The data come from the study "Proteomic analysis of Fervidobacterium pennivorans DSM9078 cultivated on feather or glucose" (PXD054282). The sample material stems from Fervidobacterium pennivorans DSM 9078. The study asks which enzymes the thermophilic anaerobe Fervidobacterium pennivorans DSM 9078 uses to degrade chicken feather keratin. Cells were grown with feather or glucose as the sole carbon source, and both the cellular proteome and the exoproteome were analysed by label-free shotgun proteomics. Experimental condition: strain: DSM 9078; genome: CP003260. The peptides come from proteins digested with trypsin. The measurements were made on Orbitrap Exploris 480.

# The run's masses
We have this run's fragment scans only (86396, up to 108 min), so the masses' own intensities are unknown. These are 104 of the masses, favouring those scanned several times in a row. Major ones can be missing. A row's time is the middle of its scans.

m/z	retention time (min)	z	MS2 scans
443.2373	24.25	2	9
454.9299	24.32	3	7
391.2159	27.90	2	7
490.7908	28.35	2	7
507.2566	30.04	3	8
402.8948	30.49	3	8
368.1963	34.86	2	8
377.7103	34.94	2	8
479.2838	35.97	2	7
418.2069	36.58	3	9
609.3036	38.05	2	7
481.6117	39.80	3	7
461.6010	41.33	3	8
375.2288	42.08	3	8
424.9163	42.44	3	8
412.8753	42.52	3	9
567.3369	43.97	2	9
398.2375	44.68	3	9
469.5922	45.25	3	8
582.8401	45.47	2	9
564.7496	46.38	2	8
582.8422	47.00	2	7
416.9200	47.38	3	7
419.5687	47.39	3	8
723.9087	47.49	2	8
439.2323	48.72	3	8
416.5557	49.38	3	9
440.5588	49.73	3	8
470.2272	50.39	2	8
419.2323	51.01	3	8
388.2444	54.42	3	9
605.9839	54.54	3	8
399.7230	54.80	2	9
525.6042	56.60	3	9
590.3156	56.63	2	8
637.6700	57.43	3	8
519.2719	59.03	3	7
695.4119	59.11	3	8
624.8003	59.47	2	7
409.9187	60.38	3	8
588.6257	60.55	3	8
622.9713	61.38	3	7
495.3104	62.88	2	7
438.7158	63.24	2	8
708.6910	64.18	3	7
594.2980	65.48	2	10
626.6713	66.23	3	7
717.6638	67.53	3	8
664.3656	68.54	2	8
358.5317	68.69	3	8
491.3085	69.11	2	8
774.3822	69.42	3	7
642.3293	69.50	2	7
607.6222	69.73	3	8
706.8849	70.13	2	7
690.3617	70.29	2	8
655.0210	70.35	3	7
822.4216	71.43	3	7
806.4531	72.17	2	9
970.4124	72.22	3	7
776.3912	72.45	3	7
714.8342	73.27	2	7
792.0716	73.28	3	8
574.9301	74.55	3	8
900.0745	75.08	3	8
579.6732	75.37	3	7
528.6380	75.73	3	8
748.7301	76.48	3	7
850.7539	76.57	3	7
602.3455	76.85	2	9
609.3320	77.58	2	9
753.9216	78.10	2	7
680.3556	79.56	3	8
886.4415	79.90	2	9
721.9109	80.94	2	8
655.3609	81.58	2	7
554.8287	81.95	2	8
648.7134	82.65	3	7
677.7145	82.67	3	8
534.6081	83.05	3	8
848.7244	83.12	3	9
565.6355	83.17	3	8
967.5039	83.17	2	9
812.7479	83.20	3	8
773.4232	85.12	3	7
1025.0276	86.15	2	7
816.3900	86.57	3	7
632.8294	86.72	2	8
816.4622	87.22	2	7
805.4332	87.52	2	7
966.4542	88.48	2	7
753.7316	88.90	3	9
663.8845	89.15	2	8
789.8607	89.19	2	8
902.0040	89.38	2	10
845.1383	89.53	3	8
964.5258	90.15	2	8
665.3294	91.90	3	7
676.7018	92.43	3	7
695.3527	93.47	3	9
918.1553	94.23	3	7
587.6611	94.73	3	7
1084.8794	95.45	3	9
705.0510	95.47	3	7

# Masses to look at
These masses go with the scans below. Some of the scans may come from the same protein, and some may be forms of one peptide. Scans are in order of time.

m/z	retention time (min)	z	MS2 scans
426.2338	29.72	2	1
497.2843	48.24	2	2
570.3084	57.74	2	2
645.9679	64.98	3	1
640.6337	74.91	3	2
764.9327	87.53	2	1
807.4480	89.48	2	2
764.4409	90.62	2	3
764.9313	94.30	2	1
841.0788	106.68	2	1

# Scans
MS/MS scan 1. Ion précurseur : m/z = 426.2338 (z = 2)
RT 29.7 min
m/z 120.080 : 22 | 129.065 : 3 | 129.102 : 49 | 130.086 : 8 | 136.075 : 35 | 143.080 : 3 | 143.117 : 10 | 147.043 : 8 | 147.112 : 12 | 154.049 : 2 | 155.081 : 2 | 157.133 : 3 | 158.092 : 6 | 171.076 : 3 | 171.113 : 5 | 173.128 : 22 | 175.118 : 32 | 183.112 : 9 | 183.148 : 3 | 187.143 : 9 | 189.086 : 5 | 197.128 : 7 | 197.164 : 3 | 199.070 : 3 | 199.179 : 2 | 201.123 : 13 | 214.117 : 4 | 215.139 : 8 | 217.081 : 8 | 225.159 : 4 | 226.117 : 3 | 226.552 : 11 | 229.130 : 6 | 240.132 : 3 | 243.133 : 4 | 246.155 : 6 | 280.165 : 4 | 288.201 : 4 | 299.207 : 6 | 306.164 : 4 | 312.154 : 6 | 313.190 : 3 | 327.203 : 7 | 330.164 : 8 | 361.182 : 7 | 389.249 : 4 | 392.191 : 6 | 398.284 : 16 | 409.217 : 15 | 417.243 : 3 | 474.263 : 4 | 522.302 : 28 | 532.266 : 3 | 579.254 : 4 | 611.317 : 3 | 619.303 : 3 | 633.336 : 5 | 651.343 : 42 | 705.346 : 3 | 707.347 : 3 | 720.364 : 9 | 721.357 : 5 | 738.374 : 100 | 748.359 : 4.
Ion assignments: 175.118 [y1] | 246.155 [y2] | 409.217 [y3] | 522.302 [y4] | 651.343 [y5] | 738.374 [y6] | 201.123 [b2] | 330.164 [b3] | 158.092 [y1-NH3] | 229.130 [y2-NH3] | 392.191 [y3-NH3] | 633.336 [y5-H2O] | 720.364 [y6-H2O] | 361.182 [y6-NH3++] | 183.112 [b2-H2O] | 312.154 [b3-H2O] | 173.128 [a2] | 189.086 [int(SE-CO)] | 199.070 [int(SE-H2O)] | 215.139 [int(EL-CO)] | 217.081 [int(SE)] | 243.133 [int(EL)] | 136.075 [imm Y]
Candidate peptides: {"ISELYAR": 0.99}

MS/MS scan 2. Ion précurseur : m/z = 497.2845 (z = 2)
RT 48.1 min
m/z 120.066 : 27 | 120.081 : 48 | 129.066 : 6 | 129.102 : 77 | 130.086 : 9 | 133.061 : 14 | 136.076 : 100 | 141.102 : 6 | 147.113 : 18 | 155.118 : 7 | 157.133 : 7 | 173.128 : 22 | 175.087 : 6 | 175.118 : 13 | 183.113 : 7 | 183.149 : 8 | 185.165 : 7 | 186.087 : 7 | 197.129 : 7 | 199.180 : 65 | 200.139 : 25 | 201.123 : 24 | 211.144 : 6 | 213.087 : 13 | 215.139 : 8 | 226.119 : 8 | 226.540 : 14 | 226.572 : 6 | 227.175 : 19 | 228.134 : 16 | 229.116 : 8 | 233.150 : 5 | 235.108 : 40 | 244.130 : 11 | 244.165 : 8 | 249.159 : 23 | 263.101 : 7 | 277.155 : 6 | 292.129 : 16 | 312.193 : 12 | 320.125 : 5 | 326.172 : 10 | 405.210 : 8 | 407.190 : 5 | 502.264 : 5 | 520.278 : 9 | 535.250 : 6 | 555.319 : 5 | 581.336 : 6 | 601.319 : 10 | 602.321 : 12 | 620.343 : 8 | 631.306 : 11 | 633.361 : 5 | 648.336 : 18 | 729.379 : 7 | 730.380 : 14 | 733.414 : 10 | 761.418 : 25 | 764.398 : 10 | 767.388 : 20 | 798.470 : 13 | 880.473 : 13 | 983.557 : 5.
Ion assignments: 147.113 [y1] | 767.388 [y6] | 880.473 [y7] | 227.175 [b2] | 733.414 [b6] | 129.102 [y1-H2O] | 130.086 [y1-NH3] | 244.130 [y2-NH3] | 407.190 [y3-NH3] | 535.250 [y4-H2O] | 648.336 [y5-H2O] | 199.180 [a2] | 136.076 [imm Y]
Candidate peptides: {"LLTIEYNK": 0.95}

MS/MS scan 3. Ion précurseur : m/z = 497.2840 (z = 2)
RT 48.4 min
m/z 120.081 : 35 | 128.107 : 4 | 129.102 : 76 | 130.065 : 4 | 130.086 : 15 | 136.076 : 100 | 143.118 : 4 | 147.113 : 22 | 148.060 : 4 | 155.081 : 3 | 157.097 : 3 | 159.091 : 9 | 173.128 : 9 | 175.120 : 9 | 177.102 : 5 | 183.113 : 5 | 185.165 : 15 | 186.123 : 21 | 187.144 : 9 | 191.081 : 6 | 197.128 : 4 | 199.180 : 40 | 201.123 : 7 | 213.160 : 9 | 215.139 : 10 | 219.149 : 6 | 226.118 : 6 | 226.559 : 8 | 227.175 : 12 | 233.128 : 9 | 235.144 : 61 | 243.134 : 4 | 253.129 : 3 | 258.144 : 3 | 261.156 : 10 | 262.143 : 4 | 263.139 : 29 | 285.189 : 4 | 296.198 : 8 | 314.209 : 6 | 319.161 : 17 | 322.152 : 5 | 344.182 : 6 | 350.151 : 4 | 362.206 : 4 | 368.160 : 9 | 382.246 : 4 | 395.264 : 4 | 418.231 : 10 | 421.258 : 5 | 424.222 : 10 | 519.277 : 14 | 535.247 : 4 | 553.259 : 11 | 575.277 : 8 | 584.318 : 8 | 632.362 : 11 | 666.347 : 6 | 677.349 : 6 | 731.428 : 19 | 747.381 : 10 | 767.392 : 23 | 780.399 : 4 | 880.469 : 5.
Same precursor as scan 2 and at about the same time. The peaks in common include scan 2's b2, y1, y6 and y7.
Ion assignments: 147.113 [y1] | 261.156 [y2] | 424.222 [y3] | 553.259 [y4] | 666.347 [y5] | 767.392 [y6] | 880.469 [y7] | 227.175 [b2] | 129.102 [y1-H2O] | 130.086 [y1-NH3] | 535.247 [y4-H2O] | 199.180 [a2] | 344.182 [int(TIE)] | 136.076 [imm Y]
Candidate peptides: {"LLTIEYNK": 0.99}

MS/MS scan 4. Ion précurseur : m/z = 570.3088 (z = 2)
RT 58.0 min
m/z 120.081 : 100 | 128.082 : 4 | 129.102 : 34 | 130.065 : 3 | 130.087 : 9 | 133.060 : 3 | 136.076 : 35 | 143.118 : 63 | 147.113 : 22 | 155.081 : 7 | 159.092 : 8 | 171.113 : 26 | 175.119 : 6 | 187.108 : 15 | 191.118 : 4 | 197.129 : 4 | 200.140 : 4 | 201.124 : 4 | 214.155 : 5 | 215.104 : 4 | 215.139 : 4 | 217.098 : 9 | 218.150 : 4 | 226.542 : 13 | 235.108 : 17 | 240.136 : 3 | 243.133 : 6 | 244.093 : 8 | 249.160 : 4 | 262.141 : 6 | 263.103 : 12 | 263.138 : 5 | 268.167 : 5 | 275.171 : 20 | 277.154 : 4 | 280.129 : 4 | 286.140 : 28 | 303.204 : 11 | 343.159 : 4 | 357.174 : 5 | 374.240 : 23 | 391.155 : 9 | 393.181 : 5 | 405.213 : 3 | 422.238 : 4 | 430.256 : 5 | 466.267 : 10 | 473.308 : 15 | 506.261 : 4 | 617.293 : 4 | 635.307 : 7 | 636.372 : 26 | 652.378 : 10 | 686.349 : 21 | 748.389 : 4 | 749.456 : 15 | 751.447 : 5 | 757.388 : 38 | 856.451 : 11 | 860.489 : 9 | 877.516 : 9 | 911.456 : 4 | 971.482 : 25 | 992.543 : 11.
Ion assignments: 147.113 [y1] | 218.150 [y2] | 275.171 [y3] | 374.240 [y4] | 473.308 [y5] | 636.372 [y6] | 749.456 [y7] | 877.516 [y8] | 992.543 [y9] | 263.103 [b2] | 129.102 [y1-H2O] | 130.087 [y1-NH3] | 200.140 [y2-H2O] | 201.124 [y2-NH3] | 860.489 [y8-NH3] | 235.108 [a2] | 244.093 [int(DQ)] | 249.160 [int(LY-CO)] | 263.138 [int(YV)] | 277.154 [int(LY)] | 357.174 [int(DQL)] | 405.213 [int(QLY)] | 120.081 [imm F] | 136.076 [imm Y]
Candidate peptides: {"FDQLYVVGAK": 0.99}

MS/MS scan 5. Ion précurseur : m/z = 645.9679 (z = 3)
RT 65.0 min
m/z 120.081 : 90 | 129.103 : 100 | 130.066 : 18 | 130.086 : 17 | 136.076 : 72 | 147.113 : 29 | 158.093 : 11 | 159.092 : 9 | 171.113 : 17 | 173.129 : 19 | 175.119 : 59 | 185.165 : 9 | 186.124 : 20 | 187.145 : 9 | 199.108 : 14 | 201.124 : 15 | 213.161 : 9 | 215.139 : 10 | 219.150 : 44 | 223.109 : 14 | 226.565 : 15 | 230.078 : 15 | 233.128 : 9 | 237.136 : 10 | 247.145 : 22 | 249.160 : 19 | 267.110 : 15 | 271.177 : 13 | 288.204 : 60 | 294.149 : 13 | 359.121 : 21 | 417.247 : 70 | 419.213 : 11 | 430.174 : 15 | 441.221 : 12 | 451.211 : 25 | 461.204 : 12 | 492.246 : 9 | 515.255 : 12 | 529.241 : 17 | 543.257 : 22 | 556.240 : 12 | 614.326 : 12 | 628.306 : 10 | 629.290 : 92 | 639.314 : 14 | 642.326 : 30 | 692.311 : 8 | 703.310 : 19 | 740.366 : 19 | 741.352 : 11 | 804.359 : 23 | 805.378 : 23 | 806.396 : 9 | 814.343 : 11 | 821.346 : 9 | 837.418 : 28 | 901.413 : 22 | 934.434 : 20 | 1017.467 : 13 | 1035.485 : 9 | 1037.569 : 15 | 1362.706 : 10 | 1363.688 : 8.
Ion assignments: 147.113 [y1] | 294.149 [y2] | 441.221 [y3] | 556.240 [y4] | 703.310 [y5] | 804.359 [y6] | 901.413 [y7] | 451.211 [y7++] | 543.257 [b4] | 642.326 [b5] | 934.434 [b7] | 1035.485 [b8] | 129.103 [y1-H2O] | 130.086 [y1-NH3] | 492.246 [y4-CH4SO] | 639.314 [y5-CH4SO] | 740.366 [y6-CH4SO] | 837.418 [y7-CH4SO] | 419.213 [y7-CH4SO++] | 1017.467 [b8-H2O] | 249.160 [a2] | 614.326 [a5] | 430.174 [int(YEH)] | 461.204 [int(PTFD)] | 529.241 [int(YEHV)] | 120.081 [imm F] | 136.076 [imm Y]
Candidate peptides: {"IYEHVYETPTFDFM(+15.99)K": 0.99}

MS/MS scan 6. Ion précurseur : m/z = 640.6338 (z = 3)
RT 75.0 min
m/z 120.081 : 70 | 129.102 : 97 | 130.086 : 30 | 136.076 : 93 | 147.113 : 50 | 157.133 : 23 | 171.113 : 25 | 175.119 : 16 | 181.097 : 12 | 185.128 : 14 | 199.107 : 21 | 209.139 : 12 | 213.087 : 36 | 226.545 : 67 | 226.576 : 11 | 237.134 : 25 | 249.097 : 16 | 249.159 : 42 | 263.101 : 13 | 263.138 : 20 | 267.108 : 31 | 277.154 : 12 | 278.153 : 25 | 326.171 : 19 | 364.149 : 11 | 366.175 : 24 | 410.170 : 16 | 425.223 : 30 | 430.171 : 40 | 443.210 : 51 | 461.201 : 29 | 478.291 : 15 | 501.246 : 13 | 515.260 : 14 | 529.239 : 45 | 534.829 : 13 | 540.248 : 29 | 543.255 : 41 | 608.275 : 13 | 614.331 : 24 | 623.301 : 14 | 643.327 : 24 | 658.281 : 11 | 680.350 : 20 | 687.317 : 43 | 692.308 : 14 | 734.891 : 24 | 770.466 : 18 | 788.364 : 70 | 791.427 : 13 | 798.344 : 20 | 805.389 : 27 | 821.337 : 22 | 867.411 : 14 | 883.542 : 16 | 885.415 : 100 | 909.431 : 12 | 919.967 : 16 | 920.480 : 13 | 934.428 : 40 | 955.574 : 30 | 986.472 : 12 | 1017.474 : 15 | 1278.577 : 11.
Compared with scan 5, this peptide measures about 16.00 Da lighter. The peaks in common include that scan's b4, b7 and y1. Moved by the same mass: that scan's y2 to 278.153, y3 to 425.223, y4 to 540.248, y5 to 687.317, y6 to 788.364.
Ion assignments: 147.113 [y1] | 278.153 [y2] | 425.223 [y3] | 540.248 [y4] | 687.317 [y5] | 788.364 [y6] | 885.415 [y7] | 443.210 [y7++] | 986.472 [y8] | 1278.577 [y10] | 277.154 [b2] | 543.255 [b4] | 805.389 [b6] | 934.428 [b7] | 129.102 [y1-H2O] | 130.086 [y1-NH3] | 867.411 [y7-H2O] | 1017.474 [b8-H2O] | 249.159 [a2] | 515.260 [a4] | 171.113 [int(TP-CO)] | 181.097 [int(TP-H2O)] | 199.107 [int(TP)] | 209.139 [int(HV-CO)] | 237.134 [int(HV)] | 249.097 [int(EH-H2O)] | 263.101 [int(FD)] | 263.138 [int(VY)] | 267.108 [int(EH)] | 364.149 [int(TFD)] | 366.175 [int(EHV)] | 410.170 [int(FDF)] | 430.171 [int(YEH)] | 461.201 [int(PTFD)] | 529.239 [int(YEHV)] | 608.275 [int(PTFDF)] | 120.081 [imm F] | 136.076 [imm Y]
Candidate peptides: {"IYEHVYETPTFDFMK": 0.99}

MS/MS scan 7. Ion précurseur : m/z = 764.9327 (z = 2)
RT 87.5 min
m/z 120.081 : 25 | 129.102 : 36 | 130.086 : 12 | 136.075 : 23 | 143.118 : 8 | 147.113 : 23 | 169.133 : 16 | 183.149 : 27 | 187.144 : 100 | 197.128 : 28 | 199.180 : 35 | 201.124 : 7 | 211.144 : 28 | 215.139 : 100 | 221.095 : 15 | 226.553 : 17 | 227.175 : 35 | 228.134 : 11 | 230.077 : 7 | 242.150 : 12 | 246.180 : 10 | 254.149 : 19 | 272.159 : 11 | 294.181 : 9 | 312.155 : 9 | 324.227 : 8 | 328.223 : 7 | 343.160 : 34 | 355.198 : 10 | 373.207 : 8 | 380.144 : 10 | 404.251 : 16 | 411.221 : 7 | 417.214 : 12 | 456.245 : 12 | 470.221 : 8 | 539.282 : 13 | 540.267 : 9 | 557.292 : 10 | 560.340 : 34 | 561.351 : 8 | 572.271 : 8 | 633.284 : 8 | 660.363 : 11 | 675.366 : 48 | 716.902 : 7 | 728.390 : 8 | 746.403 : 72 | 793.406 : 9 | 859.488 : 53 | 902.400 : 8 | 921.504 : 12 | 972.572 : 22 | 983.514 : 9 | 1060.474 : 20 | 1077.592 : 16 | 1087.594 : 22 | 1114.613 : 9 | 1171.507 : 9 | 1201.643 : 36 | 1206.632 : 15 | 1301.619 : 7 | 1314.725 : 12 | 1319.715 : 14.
Ion assignments: 147.113 [y1] | 246.180 [y2] | 404.251 [y4] | 560.340 [y6] | 675.366 [y7] | 746.403 [y8] | 859.488 [y9] | 972.572 [y10] | 1087.594 [y11] | 1201.643 [y12] | 1314.725 [y13] | 215.139 [b2] | 328.223 [b3] | 557.292 [b5] | 129.102 [y1-H2O] | 130.086 [y1-NH3] | 728.390 [y8-H2O] | 197.128 [b2-H2O] | 539.282 [b5-H2O] | 540.267 [b5-NH3] | 187.144 [a2] | 199.180 [int(LI-CO)] | 201.124 [int(TV)] | 227.175 [int(LI)] | 228.134 [int(IN)] | 230.077 [int(ND)] | 343.160 [int(IND)] | 456.245 [int(LIND)]
Candidate peptides: {"TLINDLLAN(+0.98)GVGTVK": 0.99}

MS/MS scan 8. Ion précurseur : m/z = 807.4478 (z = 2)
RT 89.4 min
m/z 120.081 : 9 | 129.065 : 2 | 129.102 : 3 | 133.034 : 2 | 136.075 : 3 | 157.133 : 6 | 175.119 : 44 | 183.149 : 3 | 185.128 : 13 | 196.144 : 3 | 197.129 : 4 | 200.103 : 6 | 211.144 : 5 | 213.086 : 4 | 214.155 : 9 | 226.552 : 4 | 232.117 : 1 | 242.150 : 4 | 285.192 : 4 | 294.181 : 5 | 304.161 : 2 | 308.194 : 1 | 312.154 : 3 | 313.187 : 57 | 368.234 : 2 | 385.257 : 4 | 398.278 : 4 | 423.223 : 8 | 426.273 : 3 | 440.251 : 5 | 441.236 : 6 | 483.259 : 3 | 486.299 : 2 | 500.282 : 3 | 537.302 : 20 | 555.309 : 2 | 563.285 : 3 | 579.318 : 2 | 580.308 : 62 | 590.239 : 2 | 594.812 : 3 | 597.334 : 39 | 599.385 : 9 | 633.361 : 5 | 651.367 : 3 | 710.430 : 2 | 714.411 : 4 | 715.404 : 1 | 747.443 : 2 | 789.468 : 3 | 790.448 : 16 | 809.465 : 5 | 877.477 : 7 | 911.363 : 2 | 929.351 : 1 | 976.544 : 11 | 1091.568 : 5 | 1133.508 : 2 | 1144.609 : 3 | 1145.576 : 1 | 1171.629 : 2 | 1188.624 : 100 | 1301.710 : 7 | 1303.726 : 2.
Ion assignments: 175.119 [y1] | 385.257 [y3] | 486.299 [y4] | 599.385 [y5] | 714.411 [y6] | 877.477 [y7] | 976.544 [y8] | 1091.568 [y9] | 1188.624 [y10] | 594.812 [y10++] | 1301.710 [y11] | 651.367 [y11++] | 185.128 [b2] | 313.187 [b3] | 426.273 [b4] | 368.234 [y3-NH3] | 157.133 [a2] | 285.192 [a3] | 398.278 [a4] | 183.149 [int(IP-CO)] | 200.103 [int(AQ)] | 211.144 [int(IP)] | 213.086 [int(PD)] | 214.155 [int(QI-CO)] | 242.150 [int(QI)] | 312.154 [int(PDV)] | 136.075 [imm Y]
Candidate peptides: {"LAQIPDVYDLTPIR": 0.99}

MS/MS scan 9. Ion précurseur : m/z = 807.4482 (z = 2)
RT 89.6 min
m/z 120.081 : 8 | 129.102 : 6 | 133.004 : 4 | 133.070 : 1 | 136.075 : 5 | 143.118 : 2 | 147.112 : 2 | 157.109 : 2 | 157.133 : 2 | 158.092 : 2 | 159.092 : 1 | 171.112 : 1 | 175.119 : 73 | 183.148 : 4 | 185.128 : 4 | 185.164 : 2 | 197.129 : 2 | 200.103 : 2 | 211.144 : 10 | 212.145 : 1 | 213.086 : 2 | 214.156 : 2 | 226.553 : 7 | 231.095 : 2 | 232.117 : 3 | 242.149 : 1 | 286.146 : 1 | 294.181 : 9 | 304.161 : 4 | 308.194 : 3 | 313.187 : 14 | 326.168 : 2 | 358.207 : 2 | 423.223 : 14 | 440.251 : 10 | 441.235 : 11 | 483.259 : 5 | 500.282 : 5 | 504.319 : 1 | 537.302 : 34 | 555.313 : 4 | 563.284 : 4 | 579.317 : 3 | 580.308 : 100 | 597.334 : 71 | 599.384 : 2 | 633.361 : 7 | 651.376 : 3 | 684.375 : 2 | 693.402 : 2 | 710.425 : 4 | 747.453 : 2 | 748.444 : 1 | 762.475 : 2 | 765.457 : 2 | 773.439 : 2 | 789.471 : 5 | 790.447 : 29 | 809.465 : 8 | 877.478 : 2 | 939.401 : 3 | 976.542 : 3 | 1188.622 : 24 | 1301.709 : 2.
Same precursor as scan 8 and at about the same time. The peaks in common include scan 8's b2, b3, y1, y5, y7, y8, y10 and y11.
Ion assignments: 175.119 [y1] | 599.384 [y5] | 877.478 [y7] | 976.542 [y8] | 1188.622 [y10] | 1301.709 [y11] | 185.128 [b2] | 313.187 [b3] | 157.109 [y1-H2O] | 158.092 [y1-NH3] | 157.133 [a2] | 326.168 [int(IPD)] | 136.075 [imm Y]
Candidate peptides: {"LAQIPDVYDLTPIR": 0.95}

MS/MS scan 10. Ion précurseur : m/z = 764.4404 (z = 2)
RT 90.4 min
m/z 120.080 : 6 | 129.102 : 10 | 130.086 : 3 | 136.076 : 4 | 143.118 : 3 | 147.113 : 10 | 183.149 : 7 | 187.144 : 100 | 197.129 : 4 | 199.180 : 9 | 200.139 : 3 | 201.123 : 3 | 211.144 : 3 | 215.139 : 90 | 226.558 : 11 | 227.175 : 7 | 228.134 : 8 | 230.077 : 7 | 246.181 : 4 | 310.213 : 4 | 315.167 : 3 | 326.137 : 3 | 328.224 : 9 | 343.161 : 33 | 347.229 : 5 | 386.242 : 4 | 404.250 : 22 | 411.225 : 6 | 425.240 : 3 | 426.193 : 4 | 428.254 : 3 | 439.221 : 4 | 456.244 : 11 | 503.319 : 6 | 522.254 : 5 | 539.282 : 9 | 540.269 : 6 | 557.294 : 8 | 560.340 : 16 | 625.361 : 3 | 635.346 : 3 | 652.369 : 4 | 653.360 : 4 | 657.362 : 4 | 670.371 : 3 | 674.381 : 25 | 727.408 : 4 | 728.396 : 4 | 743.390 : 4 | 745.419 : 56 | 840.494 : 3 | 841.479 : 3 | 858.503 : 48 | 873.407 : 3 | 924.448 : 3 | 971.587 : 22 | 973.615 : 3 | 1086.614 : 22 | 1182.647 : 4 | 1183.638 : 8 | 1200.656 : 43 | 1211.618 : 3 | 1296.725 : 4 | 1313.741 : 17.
Relative to scan 7, the neutral mass is about 0.98 Da lighter. Recurring here: scan 7's b2, b3, b5, y1, y2, y4 and y6. Shifted by that mass: scan 7's y7 to 674.381, y8 to 745.419, y9 to 858.503, y10 to 971.587, y11 to 1086.614.
Ion assignments: 147.113 [y1] | 246.181 [y2] | 347.229 [y3] | 404.250 [y4] | 503.319 [y5] | 560.340 [y6] | 674.381 [y7] | 745.419 [y8] | 858.503 [y9] | 971.587 [y10] | 1086.614 [y11] | 1200.656 [y12] | 1313.741 [y13] | 215.139 [b2] | 328.224 [b3] | 557.294 [b5] | 670.371 [b6] | 129.102 [y1-H2O] | 130.086 [y1-NH3] | 386.242 [y4-H2O] | 727.408 [y8-H2O] | 728.396 [y8-NH3] | 840.494 [y9-H2O] | 841.479 [y9-NH3] | 1182.647 [y12-H2O] | 1183.638 [y12-NH3] | 1296.725 [y13-NH3] | 197.129 [b2-H2O] | 310.213 [b3-H2O] | 425.240 [b4-NH3] | 539.282 [b5-H2O] | 540.269 [b5-NH3] | 652.369 [b6-H2O] | 187.144 [a2] | 199.180 [int(LI-CO)] | 200.139 [int(IN-CO)] | 201.123 [int(TV)] | 227.175 [int(LI)] | 228.134 [int(IN)] | 230.077 [int(ND)] | 315.167 [int(GVGT)] | 343.161 [int(IND)] | 456.244 [int(LIND)]
Candidate peptides: {"TLINDLLANGVGTVK": 0.99}

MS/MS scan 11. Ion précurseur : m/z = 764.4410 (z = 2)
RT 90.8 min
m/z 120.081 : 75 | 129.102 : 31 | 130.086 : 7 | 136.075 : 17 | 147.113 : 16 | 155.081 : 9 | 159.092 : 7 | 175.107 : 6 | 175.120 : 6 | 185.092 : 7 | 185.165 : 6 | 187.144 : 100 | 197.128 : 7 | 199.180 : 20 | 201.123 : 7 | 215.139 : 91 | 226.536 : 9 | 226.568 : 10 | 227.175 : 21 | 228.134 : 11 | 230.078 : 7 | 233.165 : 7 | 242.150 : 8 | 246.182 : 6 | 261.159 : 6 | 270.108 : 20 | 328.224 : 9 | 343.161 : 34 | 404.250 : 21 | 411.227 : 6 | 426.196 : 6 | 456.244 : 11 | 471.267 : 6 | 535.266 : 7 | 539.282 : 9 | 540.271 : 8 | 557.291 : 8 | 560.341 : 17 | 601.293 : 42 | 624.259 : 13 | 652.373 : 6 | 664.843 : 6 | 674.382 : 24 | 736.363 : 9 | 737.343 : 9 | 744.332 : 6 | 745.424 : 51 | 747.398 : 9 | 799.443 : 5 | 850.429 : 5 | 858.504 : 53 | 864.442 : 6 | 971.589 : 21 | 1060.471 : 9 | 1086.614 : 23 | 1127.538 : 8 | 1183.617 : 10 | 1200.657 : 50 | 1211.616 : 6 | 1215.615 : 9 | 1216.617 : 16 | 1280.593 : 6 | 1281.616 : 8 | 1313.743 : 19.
Same precursor as scan 10 and at about the same time. The peaks in common include scan 10's y6, y7, y8, y9, y10, y11, y12 and y13.
Ion assignments: 147.113 [y1] | 246.182 [y2] | 404.250 [y4] | 560.341 [y6] | 674.382 [y7] | 745.424 [y8] | 858.504 [y9] | 971.589 [y10] | 1086.614 [y11] | 1200.657 [y12] | 1313.743 [y13] | 215.139 [b2] | 328.224 [b3] | 557.291 [b5] | 129.102 [y1-H2O] | 130.086 [y1-NH3] | 197.128 [b2-H2O] | 539.282 [b5-H2O] | 540.271 [b5-NH3] | 187.144 [a2] | 199.180 [int(LI-CO)] | 201.123 [int(TV)] | 227.175 [int(LI)] | 228.134 [int(IN)] | 230.078 [int(ND)] | 343.161 [int(IND)] | 456.244 [int(LIND)]
Candidate peptides: {"TLINDLLANGVGTVK": 0.99}

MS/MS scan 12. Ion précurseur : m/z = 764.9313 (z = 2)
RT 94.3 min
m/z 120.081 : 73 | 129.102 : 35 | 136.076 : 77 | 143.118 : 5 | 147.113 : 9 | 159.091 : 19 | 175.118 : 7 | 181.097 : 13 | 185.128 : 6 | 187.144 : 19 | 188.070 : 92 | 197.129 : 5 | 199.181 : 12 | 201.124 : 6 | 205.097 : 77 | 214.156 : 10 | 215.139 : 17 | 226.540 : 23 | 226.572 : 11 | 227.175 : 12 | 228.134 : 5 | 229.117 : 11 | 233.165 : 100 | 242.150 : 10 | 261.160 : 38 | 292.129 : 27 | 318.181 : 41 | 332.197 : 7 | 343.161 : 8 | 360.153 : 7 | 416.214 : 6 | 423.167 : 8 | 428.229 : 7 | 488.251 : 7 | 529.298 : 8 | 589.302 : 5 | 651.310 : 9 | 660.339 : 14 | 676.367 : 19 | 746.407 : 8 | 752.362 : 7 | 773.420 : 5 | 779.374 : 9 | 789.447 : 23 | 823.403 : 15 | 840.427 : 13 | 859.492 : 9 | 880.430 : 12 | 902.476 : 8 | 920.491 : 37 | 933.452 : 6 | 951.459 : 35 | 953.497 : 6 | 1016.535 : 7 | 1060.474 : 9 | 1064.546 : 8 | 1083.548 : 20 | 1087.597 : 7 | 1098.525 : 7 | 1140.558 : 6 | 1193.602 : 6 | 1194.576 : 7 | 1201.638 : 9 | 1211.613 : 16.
Same precursor as scan 7, but 7 min later. Shared peaks include scan 7's b2, y1, y8, y9, y11 and y12.
Ion assignments: 147.113 [y1] | 746.407 [y8] | 859.492 [y9] | 1087.597 [y11] | 1201.638 [y12] | 215.139 [b2] | 129.102 [y1-H2O] | 197.129 [b2-H2O] | 187.144 [a2]
Candidate peptides: {"TLINDLLAN(+0.98)GVGTVK": 0.60}

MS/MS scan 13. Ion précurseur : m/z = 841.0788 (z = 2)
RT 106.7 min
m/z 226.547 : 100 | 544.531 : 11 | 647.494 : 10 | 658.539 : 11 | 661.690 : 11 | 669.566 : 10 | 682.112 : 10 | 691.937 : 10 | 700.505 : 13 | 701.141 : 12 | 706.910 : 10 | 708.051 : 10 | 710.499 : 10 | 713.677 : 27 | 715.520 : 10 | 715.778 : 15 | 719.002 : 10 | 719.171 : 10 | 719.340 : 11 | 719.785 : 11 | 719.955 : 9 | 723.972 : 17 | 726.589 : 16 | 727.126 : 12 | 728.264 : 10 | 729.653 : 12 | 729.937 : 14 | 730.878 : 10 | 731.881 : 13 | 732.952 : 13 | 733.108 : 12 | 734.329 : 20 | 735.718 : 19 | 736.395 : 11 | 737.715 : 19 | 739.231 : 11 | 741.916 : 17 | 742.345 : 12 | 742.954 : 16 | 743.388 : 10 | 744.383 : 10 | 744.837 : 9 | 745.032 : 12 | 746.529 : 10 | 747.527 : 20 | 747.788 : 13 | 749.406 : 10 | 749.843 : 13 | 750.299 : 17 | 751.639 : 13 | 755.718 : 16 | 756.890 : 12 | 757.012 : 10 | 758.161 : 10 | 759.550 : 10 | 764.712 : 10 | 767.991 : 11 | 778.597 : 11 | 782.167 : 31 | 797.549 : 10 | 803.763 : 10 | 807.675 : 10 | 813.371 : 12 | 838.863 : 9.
Ion assignments: nothing assigned
Candidate peptides: unassigned

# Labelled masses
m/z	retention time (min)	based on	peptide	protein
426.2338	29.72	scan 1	ISELYAR	atpG
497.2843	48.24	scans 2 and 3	LLTIEYNK	atpG
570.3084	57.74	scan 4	FDQLYVVGAK	atpG
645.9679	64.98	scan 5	IYEHVYETPTFDFM(+15.99)K	atpG
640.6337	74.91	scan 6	IYEHVYETPTFDFMK	atpG
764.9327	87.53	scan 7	TLINDLLAN(+0.98)GVGTVK	atpG
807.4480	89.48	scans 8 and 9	LAQIPDVYDLTPIR	atpG
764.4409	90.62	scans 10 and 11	TLINDLLANGVGTVK	atpG
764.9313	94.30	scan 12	TLINDLLAN(+0.98)GVGTVK (uncertain)	atpG, if the peptide is right
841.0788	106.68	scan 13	unassigned	-

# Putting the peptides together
- Scans 1, 2, 3, 4, 5, 6, 7, 8, 9, 10 and 11: 6 peptides of ATP synthase gamma chain (atpG, H9UB86). These scans cover residues 105-114, 128-157, 167-180, 223-229 and 246-253 of its 276 residues. Scan 12 may belong here too.